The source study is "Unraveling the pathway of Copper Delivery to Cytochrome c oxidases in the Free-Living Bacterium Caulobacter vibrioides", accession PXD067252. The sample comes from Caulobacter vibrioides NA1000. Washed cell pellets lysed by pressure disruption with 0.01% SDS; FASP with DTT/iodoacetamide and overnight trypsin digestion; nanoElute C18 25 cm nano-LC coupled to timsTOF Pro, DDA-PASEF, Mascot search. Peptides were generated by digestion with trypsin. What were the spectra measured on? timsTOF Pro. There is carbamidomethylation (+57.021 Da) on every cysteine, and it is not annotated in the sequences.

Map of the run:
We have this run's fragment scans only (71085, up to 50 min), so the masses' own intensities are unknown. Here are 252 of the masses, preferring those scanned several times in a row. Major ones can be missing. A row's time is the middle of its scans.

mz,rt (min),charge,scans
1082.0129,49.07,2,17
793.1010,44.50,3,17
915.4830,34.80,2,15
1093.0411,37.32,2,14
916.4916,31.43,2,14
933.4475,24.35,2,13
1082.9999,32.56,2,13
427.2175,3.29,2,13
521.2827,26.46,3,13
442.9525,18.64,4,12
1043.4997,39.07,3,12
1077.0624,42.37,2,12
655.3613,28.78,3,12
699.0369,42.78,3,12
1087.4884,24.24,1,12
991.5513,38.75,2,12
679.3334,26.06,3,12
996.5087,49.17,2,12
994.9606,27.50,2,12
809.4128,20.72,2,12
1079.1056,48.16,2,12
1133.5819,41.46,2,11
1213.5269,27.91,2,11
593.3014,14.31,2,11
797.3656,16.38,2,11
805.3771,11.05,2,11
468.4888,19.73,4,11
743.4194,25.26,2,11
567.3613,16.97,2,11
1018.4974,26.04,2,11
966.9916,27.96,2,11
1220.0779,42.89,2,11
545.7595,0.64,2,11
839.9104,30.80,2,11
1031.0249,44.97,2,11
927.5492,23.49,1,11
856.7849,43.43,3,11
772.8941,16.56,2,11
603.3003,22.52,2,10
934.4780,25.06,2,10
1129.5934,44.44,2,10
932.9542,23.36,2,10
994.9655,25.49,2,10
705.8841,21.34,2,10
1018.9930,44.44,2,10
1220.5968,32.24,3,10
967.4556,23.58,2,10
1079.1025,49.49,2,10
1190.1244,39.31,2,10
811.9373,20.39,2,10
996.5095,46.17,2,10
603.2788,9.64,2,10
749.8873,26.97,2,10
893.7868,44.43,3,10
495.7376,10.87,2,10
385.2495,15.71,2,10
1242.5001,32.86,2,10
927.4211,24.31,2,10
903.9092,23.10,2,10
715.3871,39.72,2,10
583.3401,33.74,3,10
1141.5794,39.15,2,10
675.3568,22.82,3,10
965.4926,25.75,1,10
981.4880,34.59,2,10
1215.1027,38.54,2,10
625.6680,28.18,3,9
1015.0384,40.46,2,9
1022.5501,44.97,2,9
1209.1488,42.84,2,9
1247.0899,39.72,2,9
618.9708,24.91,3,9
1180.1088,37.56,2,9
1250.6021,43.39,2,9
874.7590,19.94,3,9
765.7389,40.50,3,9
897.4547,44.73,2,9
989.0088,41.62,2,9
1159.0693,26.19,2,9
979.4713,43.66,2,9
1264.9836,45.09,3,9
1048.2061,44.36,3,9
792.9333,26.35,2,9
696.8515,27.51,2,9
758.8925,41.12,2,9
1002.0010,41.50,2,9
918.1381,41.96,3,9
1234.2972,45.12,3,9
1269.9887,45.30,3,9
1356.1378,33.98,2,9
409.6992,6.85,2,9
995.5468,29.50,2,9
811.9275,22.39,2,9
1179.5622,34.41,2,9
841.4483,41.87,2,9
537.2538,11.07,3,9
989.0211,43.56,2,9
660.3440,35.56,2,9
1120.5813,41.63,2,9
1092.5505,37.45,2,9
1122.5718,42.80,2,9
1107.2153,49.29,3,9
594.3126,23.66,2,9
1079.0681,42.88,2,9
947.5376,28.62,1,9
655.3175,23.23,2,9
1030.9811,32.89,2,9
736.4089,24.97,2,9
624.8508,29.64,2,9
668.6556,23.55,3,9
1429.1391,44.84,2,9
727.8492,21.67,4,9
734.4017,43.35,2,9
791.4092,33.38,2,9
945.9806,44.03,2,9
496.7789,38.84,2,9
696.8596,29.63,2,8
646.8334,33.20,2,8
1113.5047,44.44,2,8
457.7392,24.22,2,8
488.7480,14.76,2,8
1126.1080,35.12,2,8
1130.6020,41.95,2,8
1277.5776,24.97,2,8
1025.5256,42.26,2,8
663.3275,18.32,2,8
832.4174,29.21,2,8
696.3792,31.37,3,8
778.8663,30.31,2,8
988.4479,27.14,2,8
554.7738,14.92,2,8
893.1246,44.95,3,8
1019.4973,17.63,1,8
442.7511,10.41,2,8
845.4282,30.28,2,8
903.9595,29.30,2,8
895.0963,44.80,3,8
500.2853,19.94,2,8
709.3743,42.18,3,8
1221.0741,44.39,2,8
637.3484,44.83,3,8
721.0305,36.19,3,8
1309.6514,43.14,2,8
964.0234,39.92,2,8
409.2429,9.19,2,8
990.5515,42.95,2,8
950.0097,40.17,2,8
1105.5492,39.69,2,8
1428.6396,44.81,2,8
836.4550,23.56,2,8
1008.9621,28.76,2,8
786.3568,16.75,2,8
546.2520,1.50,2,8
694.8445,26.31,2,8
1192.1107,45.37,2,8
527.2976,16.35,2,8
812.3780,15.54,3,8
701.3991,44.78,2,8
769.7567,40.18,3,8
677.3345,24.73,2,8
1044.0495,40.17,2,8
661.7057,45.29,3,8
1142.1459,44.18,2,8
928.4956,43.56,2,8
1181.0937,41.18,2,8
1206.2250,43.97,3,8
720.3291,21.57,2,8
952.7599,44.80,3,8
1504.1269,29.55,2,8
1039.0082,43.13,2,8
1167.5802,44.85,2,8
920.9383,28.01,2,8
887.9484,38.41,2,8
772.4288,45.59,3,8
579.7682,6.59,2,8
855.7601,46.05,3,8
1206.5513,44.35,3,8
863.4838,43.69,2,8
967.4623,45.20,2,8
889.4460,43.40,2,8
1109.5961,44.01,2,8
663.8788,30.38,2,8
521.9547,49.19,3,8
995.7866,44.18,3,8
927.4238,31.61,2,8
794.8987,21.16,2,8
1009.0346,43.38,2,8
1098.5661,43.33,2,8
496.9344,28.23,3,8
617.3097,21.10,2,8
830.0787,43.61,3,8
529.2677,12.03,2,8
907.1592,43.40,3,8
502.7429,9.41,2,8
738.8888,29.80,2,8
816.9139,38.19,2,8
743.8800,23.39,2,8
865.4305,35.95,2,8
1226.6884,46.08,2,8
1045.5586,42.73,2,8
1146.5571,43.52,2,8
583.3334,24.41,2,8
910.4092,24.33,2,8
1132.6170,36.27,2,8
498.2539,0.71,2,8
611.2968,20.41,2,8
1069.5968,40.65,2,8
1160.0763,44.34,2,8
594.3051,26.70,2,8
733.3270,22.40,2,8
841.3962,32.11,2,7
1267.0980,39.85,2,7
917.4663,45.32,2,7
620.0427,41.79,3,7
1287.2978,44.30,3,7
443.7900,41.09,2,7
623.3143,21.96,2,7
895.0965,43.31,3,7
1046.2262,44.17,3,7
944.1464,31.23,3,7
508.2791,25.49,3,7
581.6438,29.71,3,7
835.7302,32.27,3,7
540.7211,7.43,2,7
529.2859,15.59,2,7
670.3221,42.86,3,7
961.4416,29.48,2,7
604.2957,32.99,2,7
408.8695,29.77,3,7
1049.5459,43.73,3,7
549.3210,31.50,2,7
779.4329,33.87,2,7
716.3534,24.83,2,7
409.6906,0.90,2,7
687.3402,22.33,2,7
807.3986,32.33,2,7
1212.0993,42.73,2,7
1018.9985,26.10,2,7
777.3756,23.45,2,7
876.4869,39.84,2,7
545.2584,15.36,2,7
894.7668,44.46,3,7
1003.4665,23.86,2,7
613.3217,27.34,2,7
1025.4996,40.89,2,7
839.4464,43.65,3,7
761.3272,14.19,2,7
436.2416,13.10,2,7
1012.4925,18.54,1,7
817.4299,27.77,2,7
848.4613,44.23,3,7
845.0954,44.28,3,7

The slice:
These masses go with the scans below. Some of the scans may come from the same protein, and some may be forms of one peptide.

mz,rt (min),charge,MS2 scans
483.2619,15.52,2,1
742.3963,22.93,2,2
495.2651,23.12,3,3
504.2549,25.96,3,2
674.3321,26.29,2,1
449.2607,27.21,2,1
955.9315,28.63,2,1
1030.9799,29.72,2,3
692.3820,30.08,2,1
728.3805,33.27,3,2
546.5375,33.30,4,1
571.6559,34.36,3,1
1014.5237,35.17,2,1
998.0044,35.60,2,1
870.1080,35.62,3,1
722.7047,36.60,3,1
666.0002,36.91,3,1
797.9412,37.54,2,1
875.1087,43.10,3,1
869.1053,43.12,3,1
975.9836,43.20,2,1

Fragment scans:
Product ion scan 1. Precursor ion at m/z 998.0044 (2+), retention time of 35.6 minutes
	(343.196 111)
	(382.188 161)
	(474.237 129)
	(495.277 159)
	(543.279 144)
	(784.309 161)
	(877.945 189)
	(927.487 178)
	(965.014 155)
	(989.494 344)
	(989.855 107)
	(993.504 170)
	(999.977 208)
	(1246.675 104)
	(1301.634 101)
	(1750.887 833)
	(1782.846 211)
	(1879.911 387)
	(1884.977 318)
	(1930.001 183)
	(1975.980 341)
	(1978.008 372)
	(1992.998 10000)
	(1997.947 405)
Matches: {"FPHLLSNGNPVASGSLDGGR": "60%"}
Protein: Aminopeptidase N (pepN, P37893), if the peptide is right
Fragment matches: y18 at 1750.887; b3 at 382.188; b4 at 495.277; precursor-NH3++ at 989.494

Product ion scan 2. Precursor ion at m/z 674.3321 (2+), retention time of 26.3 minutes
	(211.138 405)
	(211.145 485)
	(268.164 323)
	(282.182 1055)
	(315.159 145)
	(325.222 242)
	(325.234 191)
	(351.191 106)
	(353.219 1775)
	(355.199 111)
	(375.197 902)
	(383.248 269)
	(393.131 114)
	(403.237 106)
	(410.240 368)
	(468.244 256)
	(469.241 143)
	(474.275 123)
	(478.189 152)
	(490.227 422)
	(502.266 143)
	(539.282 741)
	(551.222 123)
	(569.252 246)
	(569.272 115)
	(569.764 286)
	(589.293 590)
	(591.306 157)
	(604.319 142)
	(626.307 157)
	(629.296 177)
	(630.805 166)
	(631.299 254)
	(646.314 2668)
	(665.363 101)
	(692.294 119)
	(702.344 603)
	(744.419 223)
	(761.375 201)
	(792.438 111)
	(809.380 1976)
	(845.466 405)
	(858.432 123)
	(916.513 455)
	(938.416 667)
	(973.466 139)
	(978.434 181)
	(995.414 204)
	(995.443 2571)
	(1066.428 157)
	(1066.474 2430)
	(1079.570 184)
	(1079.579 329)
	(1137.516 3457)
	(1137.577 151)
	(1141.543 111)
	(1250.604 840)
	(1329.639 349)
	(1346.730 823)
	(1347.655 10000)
Matches: {"PLAAGEYGVDAER": "99%"}
Protein: Aminopeptidase N (pepN, P37893)
Fragment matches: y3 at 375.197; y4 at 490.227; y5 at 589.293; y6 at 646.314; y7 at 809.380; y8 at 938.416; y9 at 995.443; y10 at 1066.474; y11 at 1137.516; y11++ at 569.252; y12 at 1250.604; b2 at 211.145; b3 at 282.182; b4 at 353.219; b5 at 410.240; b6 at 539.282; b7 at 702.344; b9 at 858.432; b10 at 973.466; y6-NH3 at 629.296; a4 at 325.222; precursor at 1347.655

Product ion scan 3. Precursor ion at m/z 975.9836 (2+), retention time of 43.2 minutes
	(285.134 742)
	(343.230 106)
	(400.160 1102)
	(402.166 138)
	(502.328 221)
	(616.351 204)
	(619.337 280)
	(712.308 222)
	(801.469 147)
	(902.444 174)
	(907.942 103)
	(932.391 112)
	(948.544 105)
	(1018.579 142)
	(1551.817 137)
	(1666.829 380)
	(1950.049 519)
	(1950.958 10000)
Matches: {"FHDPSGAGYAFLADEILK": "90%"}
Protein: Aminopeptidase N (pepN, P37893)
Fragment matches: y4 at 502.328; y7 at 801.469; y8 at 948.544; y15 at 1551.817; y16 at 1666.829; y17++ at 902.444; b2 at 285.134; b3 at 400.160; b7 at 712.308; b9 at 932.391; precursor at 1950.958

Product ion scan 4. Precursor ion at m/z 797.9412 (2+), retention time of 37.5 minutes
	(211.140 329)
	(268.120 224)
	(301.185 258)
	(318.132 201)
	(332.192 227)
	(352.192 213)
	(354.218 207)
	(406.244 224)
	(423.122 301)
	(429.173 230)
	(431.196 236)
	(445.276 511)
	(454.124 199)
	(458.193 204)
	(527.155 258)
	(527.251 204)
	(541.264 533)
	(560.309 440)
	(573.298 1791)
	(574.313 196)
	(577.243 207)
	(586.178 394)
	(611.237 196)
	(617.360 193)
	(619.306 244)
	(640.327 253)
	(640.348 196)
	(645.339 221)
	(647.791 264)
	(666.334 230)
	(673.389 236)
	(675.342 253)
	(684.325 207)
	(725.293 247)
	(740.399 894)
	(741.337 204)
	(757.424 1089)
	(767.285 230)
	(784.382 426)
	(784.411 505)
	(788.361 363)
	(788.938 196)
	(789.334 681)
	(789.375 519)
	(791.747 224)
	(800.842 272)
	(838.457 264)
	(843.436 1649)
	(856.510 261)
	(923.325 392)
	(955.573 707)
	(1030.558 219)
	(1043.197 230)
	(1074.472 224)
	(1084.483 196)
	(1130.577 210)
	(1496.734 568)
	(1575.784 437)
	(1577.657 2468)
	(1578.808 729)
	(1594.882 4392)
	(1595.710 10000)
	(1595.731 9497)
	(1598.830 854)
Matches: {"LPASGDVVVALPEATR": "90%"}
Protein: Conserved hypothetical membrane protein (CCNA_02921, A0A0H3CBS8)
Fragment matches: y5 at 573.298; y7 at 757.424; y9 at 955.573; b2 at 211.140; b6 at 541.264; b7 at 640.327; b9 at 838.457; y7-NH3 at 740.399; precursor-H2O++ at 788.938; precursor at 1594.882

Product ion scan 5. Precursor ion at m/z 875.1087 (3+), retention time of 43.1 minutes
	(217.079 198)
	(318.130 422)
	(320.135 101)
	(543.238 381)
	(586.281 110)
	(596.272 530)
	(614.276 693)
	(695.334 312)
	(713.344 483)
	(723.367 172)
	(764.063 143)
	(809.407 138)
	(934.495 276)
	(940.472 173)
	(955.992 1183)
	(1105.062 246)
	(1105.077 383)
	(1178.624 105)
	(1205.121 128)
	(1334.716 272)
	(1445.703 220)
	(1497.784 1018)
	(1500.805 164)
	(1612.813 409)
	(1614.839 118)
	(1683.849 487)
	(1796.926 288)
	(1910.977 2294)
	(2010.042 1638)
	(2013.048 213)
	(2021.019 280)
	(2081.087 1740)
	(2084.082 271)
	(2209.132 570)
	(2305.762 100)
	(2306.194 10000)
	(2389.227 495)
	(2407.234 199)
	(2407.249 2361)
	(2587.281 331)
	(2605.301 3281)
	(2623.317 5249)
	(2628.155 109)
Matches: {"TDTPQAVNLADYRPFPFAIETTR": "99%"}
Protein: Aminopeptidase N (pepN, P37893)
Fragment matches: y8 at 934.495; y10 at 1178.624; y11 at 1334.716; y12 at 1497.784; y13 at 1612.813; y14 at 1683.849; y15 at 1796.926; y16 at 1910.977; y16++ at 955.992; y17 at 2010.042; y18 at 2081.087; y19 at 2209.132; y19++ at 1105.077; y20 at 2306.194; y21 at 2407.234; b2 at 217.079; b3 at 318.130; b5 at 543.238; b6 at 614.276; b7 at 713.344; b9 at 940.472; b13 at 1445.703; b13++ at 723.367; y21-H2O at 2389.227; b6-H2O at 596.272; b7-H2O at 695.334; a6 at 586.281; precursor at 2623.317

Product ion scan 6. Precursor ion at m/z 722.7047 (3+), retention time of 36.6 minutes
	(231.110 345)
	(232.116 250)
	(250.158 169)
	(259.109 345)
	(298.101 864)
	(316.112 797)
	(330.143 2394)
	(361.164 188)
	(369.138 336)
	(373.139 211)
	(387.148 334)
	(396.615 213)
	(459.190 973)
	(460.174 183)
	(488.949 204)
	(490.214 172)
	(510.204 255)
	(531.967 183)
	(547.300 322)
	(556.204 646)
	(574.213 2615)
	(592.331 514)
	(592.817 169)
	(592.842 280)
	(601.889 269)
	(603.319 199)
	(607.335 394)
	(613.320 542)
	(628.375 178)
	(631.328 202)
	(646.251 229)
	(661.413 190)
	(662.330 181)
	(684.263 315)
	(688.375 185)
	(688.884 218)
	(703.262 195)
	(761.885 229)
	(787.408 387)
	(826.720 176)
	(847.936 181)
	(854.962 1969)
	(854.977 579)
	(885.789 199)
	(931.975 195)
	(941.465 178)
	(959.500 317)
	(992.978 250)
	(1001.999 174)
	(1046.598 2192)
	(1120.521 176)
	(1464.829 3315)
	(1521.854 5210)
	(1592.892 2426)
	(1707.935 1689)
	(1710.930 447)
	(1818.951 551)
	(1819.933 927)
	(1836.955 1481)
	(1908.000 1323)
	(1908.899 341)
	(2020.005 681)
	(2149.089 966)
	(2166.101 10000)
Matches: {"(pyro)-QFAEDAGPLAHPVRPSSYLK": "90%"}
Protein: Aminopeptidase N (pepN, P37893)
Fragment matches: y9 at 1046.598; y10++ at 592.331; y13 at 1464.829; y14 at 1521.854; y15 at 1592.892; y16 at 1707.935; y17 at 1836.955; y18 at 1908.000; b2 at 259.109; b3 at 330.143; b4 at 459.190; b5 at 574.213; b11 at 1120.521; b19 at 2020.005; y17-H2O at 1818.951; y17-NH3 at 1819.933; b5-H2O at 556.204; b7-H2O at 684.263; b19-NH3++ at 1001.999; a2 at 231.110; precursor at 2166.101; int. AED-H2O at 298.101; int. AED at 316.112

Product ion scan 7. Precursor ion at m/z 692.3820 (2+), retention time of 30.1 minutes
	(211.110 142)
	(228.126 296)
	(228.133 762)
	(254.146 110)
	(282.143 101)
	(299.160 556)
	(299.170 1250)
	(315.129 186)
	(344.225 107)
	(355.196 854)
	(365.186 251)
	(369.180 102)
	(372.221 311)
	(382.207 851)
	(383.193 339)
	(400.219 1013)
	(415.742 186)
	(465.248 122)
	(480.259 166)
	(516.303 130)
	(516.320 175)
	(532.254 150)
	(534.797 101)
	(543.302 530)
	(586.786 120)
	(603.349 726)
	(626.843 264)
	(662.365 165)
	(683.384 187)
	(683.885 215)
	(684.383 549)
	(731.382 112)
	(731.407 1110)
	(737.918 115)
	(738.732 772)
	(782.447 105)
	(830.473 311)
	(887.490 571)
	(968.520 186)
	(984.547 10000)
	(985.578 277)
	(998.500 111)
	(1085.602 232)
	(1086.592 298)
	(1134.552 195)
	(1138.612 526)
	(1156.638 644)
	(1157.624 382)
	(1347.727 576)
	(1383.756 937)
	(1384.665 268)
Matches: {"LNATPGVQSELVR": "99%"}
Protein: Glycosyltransferase (CCNA_01066, A0A0H3C6E6)
Fragment matches: y4 at 516.320; y5 at 603.349; y6 at 731.407; y7 at 830.473; y7++ at 415.742; y8 at 887.490; y9 at 984.547; y10 at 1085.602; y10++ at 543.302; y11 at 1156.638; b2 at 228.133; b3 at 299.170; b4 at 400.219; y10-NH3++ at 534.797; y11-H2O at 1138.612; y12-H2O++ at 626.843; b2-NH3 at 211.110; b3-NH3 at 282.143; b4-H2O at 382.207; b4-NH3 at 383.193; precursor-H2O++ at 683.384; precursor at 1383.756; int. TPGV at 355.196; precursor-H2O++ isotope at 683.885

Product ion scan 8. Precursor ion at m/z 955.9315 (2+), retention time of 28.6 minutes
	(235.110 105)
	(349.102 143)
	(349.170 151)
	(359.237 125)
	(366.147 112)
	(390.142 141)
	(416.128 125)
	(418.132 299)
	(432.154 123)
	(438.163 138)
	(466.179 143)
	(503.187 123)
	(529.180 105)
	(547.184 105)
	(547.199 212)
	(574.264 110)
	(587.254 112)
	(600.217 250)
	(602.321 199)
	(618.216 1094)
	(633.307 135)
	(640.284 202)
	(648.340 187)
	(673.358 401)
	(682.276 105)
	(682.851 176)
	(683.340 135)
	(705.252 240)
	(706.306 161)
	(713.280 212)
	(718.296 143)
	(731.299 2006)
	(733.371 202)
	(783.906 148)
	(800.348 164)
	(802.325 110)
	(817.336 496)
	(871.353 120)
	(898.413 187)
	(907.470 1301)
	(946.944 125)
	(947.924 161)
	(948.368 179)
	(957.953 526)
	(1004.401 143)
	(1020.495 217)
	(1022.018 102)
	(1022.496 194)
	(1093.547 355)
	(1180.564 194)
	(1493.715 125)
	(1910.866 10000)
Matches: {"N(deam)ACAEALSADPHAENLAR": "99%"}
Protein: Aminopeptidase N (pepN, P37893)
Fragment matches: y3 at 359.237; y5 at 602.321; y6 at 673.358; y8 at 907.470; y9 at 1022.496; y10 at 1093.547; y11 at 1180.564; y13++ at 682.851; y14 at 1493.715; y17++ at 898.413; b4 at 418.132; b5 at 547.184; b6 at 618.216; b7 at 731.299; b10 at 1004.401; b7-H2O at 713.280; b9-H2O at 871.353; a4 at 390.142; precursor at 1910.866; int. ACAE at 432.154

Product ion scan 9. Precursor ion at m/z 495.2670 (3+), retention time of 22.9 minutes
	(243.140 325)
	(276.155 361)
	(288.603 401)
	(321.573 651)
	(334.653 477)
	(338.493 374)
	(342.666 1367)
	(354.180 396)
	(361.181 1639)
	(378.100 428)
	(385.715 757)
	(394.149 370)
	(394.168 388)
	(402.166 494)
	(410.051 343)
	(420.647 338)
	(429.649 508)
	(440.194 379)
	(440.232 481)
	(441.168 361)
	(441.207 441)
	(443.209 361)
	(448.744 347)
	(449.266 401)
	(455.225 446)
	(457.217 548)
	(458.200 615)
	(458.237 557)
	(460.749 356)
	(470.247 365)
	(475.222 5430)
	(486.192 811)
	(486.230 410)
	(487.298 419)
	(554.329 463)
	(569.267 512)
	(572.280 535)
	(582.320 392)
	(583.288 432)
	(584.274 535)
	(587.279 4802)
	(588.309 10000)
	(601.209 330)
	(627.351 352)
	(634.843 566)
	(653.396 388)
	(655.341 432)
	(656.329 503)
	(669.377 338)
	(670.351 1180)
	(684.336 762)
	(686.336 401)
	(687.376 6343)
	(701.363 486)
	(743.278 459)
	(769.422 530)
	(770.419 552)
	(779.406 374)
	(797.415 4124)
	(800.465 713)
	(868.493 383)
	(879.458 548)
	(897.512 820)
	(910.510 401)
Matches: {"TGGKNEPLVLNGER": "99%"}
Protein: Aminopeptidase N (pepN, P37893)
Fragment matches: y3 at 361.181; y4 at 475.222; y5 at 588.309; y6 at 687.376; y7 at 800.465; y8 at 897.512; y8++ at 449.266; y11++ at 634.843; b5 at 458.237; b6 at 587.279; b7 at 684.336; b7++ at 342.666; b8 at 797.415; b9++ at 448.744; b13++ at 655.341; y4-H2O at 457.217; y4-NH3 at 458.200; y6-H2O at 669.377; y6-NH3 at 670.351; b5-H2O at 440.232; b5-NH3 at 441.207; b6-H2O at 569.267; b8-H2O at 779.406; b9-NH3 at 879.458; a8 at 769.422

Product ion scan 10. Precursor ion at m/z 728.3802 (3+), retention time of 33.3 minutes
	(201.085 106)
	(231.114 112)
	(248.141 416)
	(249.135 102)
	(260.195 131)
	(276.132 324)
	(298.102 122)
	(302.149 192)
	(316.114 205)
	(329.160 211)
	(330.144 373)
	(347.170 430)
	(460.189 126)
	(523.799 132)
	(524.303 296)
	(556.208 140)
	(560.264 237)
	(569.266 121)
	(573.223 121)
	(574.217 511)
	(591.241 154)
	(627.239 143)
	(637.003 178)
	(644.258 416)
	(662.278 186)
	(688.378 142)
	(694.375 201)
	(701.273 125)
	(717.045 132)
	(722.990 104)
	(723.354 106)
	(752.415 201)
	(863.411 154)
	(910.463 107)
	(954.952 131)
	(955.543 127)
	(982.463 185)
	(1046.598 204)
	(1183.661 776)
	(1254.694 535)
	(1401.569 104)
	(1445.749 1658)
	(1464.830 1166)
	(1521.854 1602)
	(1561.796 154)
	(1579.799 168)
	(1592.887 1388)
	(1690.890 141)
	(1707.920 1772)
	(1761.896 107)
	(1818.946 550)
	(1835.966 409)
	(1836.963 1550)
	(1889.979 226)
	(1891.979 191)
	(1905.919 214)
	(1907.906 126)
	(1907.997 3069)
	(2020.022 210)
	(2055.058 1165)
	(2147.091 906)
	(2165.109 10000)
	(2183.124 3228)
Against scan 6, this peptide measures about 17.03 Da heavier. Recurring here: that scan's y9, y13, y14, y15, y16, y17 and y18. Moved by the same mass: scan 6's b2 to 276.132, b3 to 347.170, b5 to 591.241.
Matches: {"QFAEDAGPLAHPVRPSSYLK": "99%"}
Protein: Aminopeptidase N (pepN, P37893)
Fragment matches: y2 at 260.195; y6 at 694.375; y9 at 1046.598; y9++ at 523.799; y10 at 1183.661; y11 at 1254.694; y13 at 1464.830; y14 at 1521.854; y15 at 1592.887; y16 at 1707.920; y17 at 1836.963; y18 at 1907.997; y19 at 2055.058; b2 at 276.132; b3 at 347.170; b5 at 591.241; b6 at 662.278; b11++ at 569.266; y16-NH3 at 1690.890; y17-H2O at 1818.946; y17-NH3++ at 910.463; y18-H2O at 1889.979; b3-H2O at 329.160; b3-NH3 at 330.144; b5-H2O at 573.223; b5-NH3 at 574.217; b10-H2O at 982.463; b11-H2O++ at 560.264; b18-H2O at 1905.919; a2 at 248.141; precursor at 2183.124; int. AE at 201.085; int. AED-H2O at 298.102; int. AED at 316.114

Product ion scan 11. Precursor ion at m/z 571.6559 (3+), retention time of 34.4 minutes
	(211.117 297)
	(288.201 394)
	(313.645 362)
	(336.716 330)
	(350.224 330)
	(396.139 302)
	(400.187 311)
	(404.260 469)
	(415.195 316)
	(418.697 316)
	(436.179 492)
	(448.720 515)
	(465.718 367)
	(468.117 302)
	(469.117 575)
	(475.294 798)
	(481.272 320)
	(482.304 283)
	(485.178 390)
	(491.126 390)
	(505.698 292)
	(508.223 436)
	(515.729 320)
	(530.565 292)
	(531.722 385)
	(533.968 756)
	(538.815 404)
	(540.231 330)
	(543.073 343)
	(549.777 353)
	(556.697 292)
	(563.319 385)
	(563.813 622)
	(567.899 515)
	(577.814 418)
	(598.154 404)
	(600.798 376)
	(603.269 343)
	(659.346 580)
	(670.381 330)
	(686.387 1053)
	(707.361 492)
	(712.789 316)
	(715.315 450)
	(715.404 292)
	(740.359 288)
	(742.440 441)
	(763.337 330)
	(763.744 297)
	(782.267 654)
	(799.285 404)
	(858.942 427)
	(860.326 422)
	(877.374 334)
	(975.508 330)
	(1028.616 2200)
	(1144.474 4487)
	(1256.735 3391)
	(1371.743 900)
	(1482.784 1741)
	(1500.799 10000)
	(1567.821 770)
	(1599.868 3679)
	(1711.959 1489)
Matches: {"LVEDLDLKDRVELR": "99%"}
Protein: Glycosyltransferase (CCNA_01066, A0A0H3C6E6)
Fragment matches: y2 at 288.201; y5++ at 336.716; y8 at 1028.616; y10 at 1256.735; y11 at 1371.743; y11++ at 686.387; y12 at 1500.799; y13 at 1599.868; y9-H2O++ at 563.319; y9-NH3++ at 563.813; y12-H2O at 1482.784

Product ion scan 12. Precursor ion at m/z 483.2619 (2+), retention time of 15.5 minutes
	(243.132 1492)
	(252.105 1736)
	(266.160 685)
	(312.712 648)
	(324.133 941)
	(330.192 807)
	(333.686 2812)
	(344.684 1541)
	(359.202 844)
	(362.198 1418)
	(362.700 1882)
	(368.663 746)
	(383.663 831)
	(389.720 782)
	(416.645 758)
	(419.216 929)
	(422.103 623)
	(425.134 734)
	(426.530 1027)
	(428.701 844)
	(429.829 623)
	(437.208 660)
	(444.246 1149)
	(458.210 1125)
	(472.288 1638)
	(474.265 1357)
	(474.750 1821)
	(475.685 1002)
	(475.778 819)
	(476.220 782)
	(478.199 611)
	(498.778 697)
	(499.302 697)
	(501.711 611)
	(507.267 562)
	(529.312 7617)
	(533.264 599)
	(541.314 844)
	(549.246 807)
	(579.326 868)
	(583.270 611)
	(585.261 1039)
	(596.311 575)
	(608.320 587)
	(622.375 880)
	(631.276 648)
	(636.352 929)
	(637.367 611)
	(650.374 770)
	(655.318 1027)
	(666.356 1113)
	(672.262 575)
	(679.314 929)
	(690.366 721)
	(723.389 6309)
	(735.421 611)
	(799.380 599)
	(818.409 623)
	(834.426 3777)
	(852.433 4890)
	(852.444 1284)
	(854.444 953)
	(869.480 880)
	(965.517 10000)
Matches: {"IEGHGLSPR": "99%"}
Protein: Conserved hypothetical membrane protein (CCNA_02921, A0A0H3CBS8)
Fragment matches: y3 at 359.202; y4 at 472.288; y5 at 529.312; y6 at 666.356; y6++ at 333.686; y7 at 723.389; y7++ at 362.198; y8 at 852.433; b2 at 243.132; b4 at 437.208; y8-H2O at 834.426; b5-H2O at 476.220; precursor-H2O++ at 474.265; precursor-NH3++ at 474.750; precursor at 965.517

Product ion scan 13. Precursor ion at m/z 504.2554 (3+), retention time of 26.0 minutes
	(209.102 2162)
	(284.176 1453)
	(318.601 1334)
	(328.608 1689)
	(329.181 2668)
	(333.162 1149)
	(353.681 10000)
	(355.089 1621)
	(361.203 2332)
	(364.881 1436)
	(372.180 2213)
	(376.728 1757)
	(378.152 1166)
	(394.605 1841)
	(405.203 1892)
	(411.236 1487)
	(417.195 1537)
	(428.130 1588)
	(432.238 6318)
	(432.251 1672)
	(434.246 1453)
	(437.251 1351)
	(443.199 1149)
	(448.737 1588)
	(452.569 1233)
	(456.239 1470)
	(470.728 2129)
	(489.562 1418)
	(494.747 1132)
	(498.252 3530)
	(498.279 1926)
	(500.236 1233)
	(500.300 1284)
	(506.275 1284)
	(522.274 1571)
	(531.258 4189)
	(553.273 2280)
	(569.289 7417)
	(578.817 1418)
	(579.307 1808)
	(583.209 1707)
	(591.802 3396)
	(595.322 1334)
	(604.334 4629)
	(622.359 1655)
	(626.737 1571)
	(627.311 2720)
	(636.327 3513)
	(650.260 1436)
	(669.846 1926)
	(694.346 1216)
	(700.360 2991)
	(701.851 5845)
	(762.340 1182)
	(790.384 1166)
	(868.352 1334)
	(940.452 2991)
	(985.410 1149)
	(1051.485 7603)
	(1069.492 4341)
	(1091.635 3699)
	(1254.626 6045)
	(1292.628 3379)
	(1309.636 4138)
Matches: {"EKALESFHHAWR": "99%"}
Protein: Aminopeptidase N (pepN, P37893)
Fragment matches: y2 at 361.203; y3 at 432.238; y4 at 569.289; y5++ at 353.681; y7 at 940.452; y7++ at 470.728; y8 at 1069.492; y9++ at 591.802; y10++ at 627.311; b3 at 329.181; y8-H2O at 1051.485; b9-H2O++ at 531.258; precursor-H2O+++ at 498.252

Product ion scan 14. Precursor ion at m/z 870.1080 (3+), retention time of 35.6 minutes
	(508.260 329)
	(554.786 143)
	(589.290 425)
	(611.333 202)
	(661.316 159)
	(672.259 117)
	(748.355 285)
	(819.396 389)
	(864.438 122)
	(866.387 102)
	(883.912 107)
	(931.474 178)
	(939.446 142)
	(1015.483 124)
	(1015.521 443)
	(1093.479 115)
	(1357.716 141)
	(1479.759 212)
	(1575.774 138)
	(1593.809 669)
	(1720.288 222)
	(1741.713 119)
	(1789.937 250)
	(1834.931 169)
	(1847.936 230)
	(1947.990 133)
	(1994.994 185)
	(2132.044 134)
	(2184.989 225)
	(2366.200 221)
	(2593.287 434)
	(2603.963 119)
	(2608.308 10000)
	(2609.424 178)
Matches: {"IEADGKFPHLLSNGNPVASGSLDGGR": "90%"}
Protein: Aminopeptidase N (pepN, P37893)
Fragment matches: y7 at 661.316; y8 at 748.355; y9 at 819.396; y11 at 1015.521; y11++ at 508.260; y19 at 1847.936; y20 at 1994.994; y24 at 2366.200; b10++ at 554.786; b11++ at 611.333; b14 at 1479.759; b15 at 1593.809; b17 at 1789.937; b19 at 1947.990; b15-H2O at 1575.774; precursor-NH3+++ at 864.438; precursor at 2608.308

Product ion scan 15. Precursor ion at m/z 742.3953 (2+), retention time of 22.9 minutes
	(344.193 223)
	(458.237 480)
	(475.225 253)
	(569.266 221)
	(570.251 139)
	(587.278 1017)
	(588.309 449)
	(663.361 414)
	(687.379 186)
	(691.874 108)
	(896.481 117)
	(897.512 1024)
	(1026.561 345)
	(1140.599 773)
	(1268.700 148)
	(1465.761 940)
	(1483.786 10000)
The same neutral mass as scan 9, in a different charge state and at about the same time. Recurring here: scan 9's b5, b6, y4, y5, y6 and y8.
Matches: {"TGGKNEPLVLNGER": "99%"}
Protein: Aminopeptidase N (pepN, P37893)
Fragment matches: y4 at 475.225; y5 at 588.309; y6 at 687.379; y8 at 897.512; y9 at 1026.561; y10 at 1140.599; y11 at 1268.700; y12++ at 663.361; y13++ at 691.874; b4 at 344.193; b5 at 458.237; b6 at 587.278; b9 at 896.481; b6-H2O at 569.266; b6-NH3 at 570.251; precursor at 1483.786

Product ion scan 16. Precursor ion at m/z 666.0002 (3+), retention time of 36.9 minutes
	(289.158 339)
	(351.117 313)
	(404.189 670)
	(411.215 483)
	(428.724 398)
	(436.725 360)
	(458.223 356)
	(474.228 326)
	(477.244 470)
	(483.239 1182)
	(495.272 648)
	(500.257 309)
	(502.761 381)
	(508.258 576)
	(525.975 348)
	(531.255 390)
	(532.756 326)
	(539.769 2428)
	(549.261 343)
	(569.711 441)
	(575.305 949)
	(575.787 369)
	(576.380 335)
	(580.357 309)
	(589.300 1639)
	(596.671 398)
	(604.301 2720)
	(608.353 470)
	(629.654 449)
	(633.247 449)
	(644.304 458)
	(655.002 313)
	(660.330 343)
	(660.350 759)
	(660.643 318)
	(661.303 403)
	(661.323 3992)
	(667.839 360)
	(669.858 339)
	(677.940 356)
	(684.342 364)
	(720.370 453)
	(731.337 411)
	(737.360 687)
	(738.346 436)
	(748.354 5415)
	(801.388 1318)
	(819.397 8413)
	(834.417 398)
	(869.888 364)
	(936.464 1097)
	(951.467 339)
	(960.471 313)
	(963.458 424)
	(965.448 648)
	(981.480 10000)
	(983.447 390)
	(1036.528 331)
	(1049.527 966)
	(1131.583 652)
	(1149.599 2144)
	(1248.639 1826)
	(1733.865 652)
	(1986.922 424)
Against scan 14, this peptide measures about 612.32 Da lighter. Recurring here: that scan's y7, y8, y9 and y11++. Shifted by that mass: scan 14's b15 to 981.480 (b9 here).
Matches: {"FPHLLSN(deam)GNPVASGSLDGGR": "75%", "FPHLLSNGN(deam)PVASGSLDGGR": "20%"}
Protein: Aminopeptidase N (pepN, P37893)
Fragment matches under the best match: y3 at 289.158; y4 at 404.189; y6 at 604.301; y7 at 661.323; y8 at 748.354; y9 at 819.397; y11++ at 508.258; b4 at 495.272; b5 at 608.353; b9 at 981.480; b10++ at 539.769; b11++ at 589.300; b12 at 1248.639; y7-NH3 at 644.304; y8-NH3 at 731.337; y9-H2O at 801.388; y18-H2O at 1733.865; b9-H2O at 963.458; b10-NH3++ at 531.255; a5 at 580.357; precursor-NH3+++ at 660.330

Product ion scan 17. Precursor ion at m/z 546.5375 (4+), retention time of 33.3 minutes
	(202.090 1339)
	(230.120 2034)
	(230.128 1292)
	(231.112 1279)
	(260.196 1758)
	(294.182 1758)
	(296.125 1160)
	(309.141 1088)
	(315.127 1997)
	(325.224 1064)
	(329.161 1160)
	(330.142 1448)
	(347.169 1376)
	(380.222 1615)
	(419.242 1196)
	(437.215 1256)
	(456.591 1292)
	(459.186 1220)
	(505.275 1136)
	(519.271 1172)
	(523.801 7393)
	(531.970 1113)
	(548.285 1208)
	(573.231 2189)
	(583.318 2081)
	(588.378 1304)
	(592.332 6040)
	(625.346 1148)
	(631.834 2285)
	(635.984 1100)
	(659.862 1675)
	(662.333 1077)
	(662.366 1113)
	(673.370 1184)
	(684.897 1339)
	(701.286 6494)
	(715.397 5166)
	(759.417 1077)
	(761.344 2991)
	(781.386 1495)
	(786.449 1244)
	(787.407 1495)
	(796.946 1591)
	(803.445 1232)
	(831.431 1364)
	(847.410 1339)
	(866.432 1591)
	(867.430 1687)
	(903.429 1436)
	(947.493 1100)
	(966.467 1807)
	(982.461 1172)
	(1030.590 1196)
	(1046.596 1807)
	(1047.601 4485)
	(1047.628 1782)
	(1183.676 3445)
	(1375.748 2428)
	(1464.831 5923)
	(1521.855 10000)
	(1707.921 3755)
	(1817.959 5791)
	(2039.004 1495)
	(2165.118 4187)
The same neutral mass as scan 10, in a different charge state and at about the same time. Shared peaks include that scan's b3, y2, y9, y9++, y13, y14 and y16.
Matches: {"QFAEDAGPLAHPVRPSSYLK": "90%"}
Protein: Aminopeptidase N (pepN, P37893)
Fragment matches: y2 at 260.196; y9 at 1046.596; y9++ at 523.801; y10++ at 592.332; y12+++ at 456.591; y13 at 1464.831; y14 at 1521.855; y15++ at 796.946; y16 at 1707.921; b3 at 347.169; y10-H2O++ at 583.318; b3-H2O at 329.161; b3-NH3 at 330.142; b4-NH3 at 459.186; b5-H2O at 573.231; b7-H2O at 701.286; b10-H2O at 982.461; int. PLAH at 419.242

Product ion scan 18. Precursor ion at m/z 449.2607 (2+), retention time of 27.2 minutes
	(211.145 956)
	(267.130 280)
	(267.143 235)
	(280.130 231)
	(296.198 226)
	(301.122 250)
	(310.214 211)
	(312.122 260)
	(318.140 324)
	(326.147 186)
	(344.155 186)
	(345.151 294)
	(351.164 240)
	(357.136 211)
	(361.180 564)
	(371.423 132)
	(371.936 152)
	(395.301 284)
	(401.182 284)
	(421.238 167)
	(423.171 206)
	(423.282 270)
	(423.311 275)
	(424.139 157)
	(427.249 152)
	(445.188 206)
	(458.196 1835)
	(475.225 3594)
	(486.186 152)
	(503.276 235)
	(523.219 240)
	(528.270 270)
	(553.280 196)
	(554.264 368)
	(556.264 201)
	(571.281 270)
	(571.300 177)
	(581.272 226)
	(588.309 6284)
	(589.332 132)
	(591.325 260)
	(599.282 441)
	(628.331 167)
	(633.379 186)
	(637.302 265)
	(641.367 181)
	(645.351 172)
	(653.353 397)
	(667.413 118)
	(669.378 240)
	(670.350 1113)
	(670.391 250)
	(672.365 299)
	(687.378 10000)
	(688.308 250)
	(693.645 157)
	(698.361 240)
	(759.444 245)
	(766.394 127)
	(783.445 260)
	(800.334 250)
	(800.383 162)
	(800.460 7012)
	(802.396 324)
Compared with scan 15, this peptide measures about 586.27 Da lighter. The peaks in common include that scan's y4, y5 and y6. Shifted by that mass: scan 15's b9 to 310.214 (b3 here).
Matches: {"PLVLNGER": "99%"}
Protein: Aminopeptidase N (pepN, P37893)
Fragment matches: y3 at 361.180; y4 at 475.225; y5 at 588.309; y6 at 687.378; y7 at 800.460; b2 at 211.145; b3 at 310.214; y3-NH3 at 344.155; y4-NH3 at 458.196; y5-NH3 at 571.281; y6-H2O at 669.378; y6-NH3 at 670.350; y7-NH3 at 783.445

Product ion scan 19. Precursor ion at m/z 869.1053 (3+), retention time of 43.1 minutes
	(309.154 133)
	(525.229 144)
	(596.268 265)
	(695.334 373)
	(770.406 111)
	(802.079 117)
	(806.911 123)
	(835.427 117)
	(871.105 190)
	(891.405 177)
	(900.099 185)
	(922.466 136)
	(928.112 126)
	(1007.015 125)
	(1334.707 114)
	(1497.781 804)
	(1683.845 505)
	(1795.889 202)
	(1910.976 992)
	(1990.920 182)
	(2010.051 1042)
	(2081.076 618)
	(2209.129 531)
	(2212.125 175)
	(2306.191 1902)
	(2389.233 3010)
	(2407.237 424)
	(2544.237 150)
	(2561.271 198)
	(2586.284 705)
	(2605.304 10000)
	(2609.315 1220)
Matches: {"T(-h2o)DTPQAVNLADYRPFPFAIETTR": "20%", "TDT(-h2o)PQAVNLADYRPFPFAIETTR": "10%", "TD(-h2o)TPQAVNLADYRPFPFAIETTR": "10%"}
Protein: Aminopeptidase N (pepN, P37893), if the peptide is right
Fragment matches under the best match: y11 at 1334.707; y12 at 1497.781; y13++ at 806.911; y14 at 1683.845; y16 at 1910.976; y17 at 2010.051; y18 at 2081.076; y19 at 2209.129; y20 at 2306.191; y21 at 2407.237; b5 at 525.229; b6 at 596.268; b7 at 695.334; b9 at 922.466; y21-H2O at 2389.233; precursor at 2605.304

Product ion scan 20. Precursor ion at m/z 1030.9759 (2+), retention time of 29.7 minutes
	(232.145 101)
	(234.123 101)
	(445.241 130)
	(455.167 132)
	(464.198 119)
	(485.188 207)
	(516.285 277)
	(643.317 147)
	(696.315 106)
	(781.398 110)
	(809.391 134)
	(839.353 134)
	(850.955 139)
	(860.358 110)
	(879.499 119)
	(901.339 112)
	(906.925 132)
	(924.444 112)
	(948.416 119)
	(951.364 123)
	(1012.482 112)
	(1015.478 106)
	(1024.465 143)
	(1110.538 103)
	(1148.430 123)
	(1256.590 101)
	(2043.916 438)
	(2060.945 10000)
Matches: {"LHGEMQINGEFSSDAAAAGR": "60%"}
Protein: Aminopeptidase N (pepN, P37893), if the peptide is right
Fragment matches: y6 at 516.285; b6 at 696.315; b7 at 809.391; b11 at 1256.590; a7 at 781.398; precursor at 2060.945

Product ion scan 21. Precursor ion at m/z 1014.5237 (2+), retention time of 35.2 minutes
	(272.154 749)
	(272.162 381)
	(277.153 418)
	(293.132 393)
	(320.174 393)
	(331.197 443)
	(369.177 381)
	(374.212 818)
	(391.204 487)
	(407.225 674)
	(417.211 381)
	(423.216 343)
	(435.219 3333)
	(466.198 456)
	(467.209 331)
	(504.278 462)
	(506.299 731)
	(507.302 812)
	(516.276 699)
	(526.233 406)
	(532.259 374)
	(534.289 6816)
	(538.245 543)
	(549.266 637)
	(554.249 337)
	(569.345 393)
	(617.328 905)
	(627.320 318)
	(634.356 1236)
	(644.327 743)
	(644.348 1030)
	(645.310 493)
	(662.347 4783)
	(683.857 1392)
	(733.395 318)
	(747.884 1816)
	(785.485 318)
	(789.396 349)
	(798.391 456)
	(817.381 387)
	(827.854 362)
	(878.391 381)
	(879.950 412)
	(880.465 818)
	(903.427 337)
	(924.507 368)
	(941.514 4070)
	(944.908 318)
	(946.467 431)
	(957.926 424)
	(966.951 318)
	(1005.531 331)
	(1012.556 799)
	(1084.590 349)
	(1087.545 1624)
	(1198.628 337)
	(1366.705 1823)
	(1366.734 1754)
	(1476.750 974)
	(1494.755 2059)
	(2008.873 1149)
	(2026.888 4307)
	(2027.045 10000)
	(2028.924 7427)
Matches: {"SALYVQPADAAPSLAQAQAR": "90%"}
Protein: Conserved hypothetical membrane protein (CCNA_02921, A0A0H3CBS8)
Fragment matches: y3 at 374.212; y6 at 644.348; y9 at 941.514; y10 at 1012.556; y12 at 1198.628; y14 at 1366.705; y14++ at 683.857; y15 at 1494.755; y15++ at 747.884; b3 at 272.162; b4 at 435.219; b5 at 534.289; b6 at 662.347; b11 at 1087.545; y6-NH3 at 627.320; y9-NH3 at 924.507; y15-H2O at 1476.750; b4-H2O at 417.211; b5-H2O at 516.276; a4 at 407.225; a5 at 506.299; a6 at 634.356; precursor-H2O++ at 1005.531; int. LY at 277.153; int. LYVQ at 504.278

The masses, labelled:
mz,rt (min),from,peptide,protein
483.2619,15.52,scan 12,IEGHGLSPR,Conserved hypothetical membrane protein (A0A0H3CBS8)
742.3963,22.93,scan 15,TGGKNEPLVLNGER,pepN
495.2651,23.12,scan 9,TGGKNEPLVLNGER,pepN
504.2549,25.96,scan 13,EKALESFHHAWR,pepN
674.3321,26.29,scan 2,PLAAGEYGVDAER,pepN
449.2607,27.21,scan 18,PLVLNGER,pepN
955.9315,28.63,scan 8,N(deam)ACAEALSADPHAENLAR,pepN
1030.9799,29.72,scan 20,LHGEMQINGEFSSDAAAAGR (uncertain),"pepN, if the peptide is right"
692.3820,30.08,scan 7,LNATPGVQSELVR,Glycosyltransferase (A0A0H3C6E6)
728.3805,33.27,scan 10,QFAEDAGPLAHPVRPSSYLK,pepN
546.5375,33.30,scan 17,QFAEDAGPLAHPVRPSSYLK,pepN
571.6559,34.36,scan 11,LVEDLDLKDRVELR,Glycosyltransferase (A0A0H3C6E6)
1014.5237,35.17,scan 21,SALYVQPADAAPSLAQAQAR,Conserved hypothetical membrane protein (A0A0H3CBS8)
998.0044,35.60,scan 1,FPHLLSNGNPVASGSLDGGR (uncertain),"pepN, if the peptide is right"
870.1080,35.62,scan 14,IEADGKFPHLLSNGNPVASGSLDGGR,pepN
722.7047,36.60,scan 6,(pyro)-QFAEDAGPLAHPVRPSSYLK,pepN
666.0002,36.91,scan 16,FPHLLSN(deam)GNPVASGSLDGGR (site uncertain),pepN
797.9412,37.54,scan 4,LPASGDVVVALPEATR,Conserved hypothetical membrane protein (A0A0H3CBS8)
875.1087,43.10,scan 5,TDTPQAVNLADYRPFPFAIETTR,pepN
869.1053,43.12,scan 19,T(-h2o)DTPQAVNLADYRPFPFAIETTR (only a guess),"pepN, if the peptide is right"
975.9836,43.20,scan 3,FHDPSGAGYAFLADEILK,pepN

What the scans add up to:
- Scans 2, 3, 5, 6, 8, 9, 10, 13, 14, 15, 16, 17 and 18: 10 peptides of Aminopeptidase N (pepN, P37893). These scans cover residues 3-25, 46-59, 71-83, 148-173, 354-373, 675-692, 722-733 and 790-807 of its 863 residues. Scans 1, 19 and 20 may belong here too.
- Scans 4, 12 and 21: 3 peptides of Conserved hypothetical membrane protein (CCNA_02921, A0A0H3CBS8). These scans cover residues 82-97, 122-130 and 506-525 of its 574 residues.
- Scans 7 and 11: 2 peptides of Glycosyltransferase (CCNA_01066, A0A0H3C6E6). These scans cover residues 28-40 and 220-233 of its 345 residues.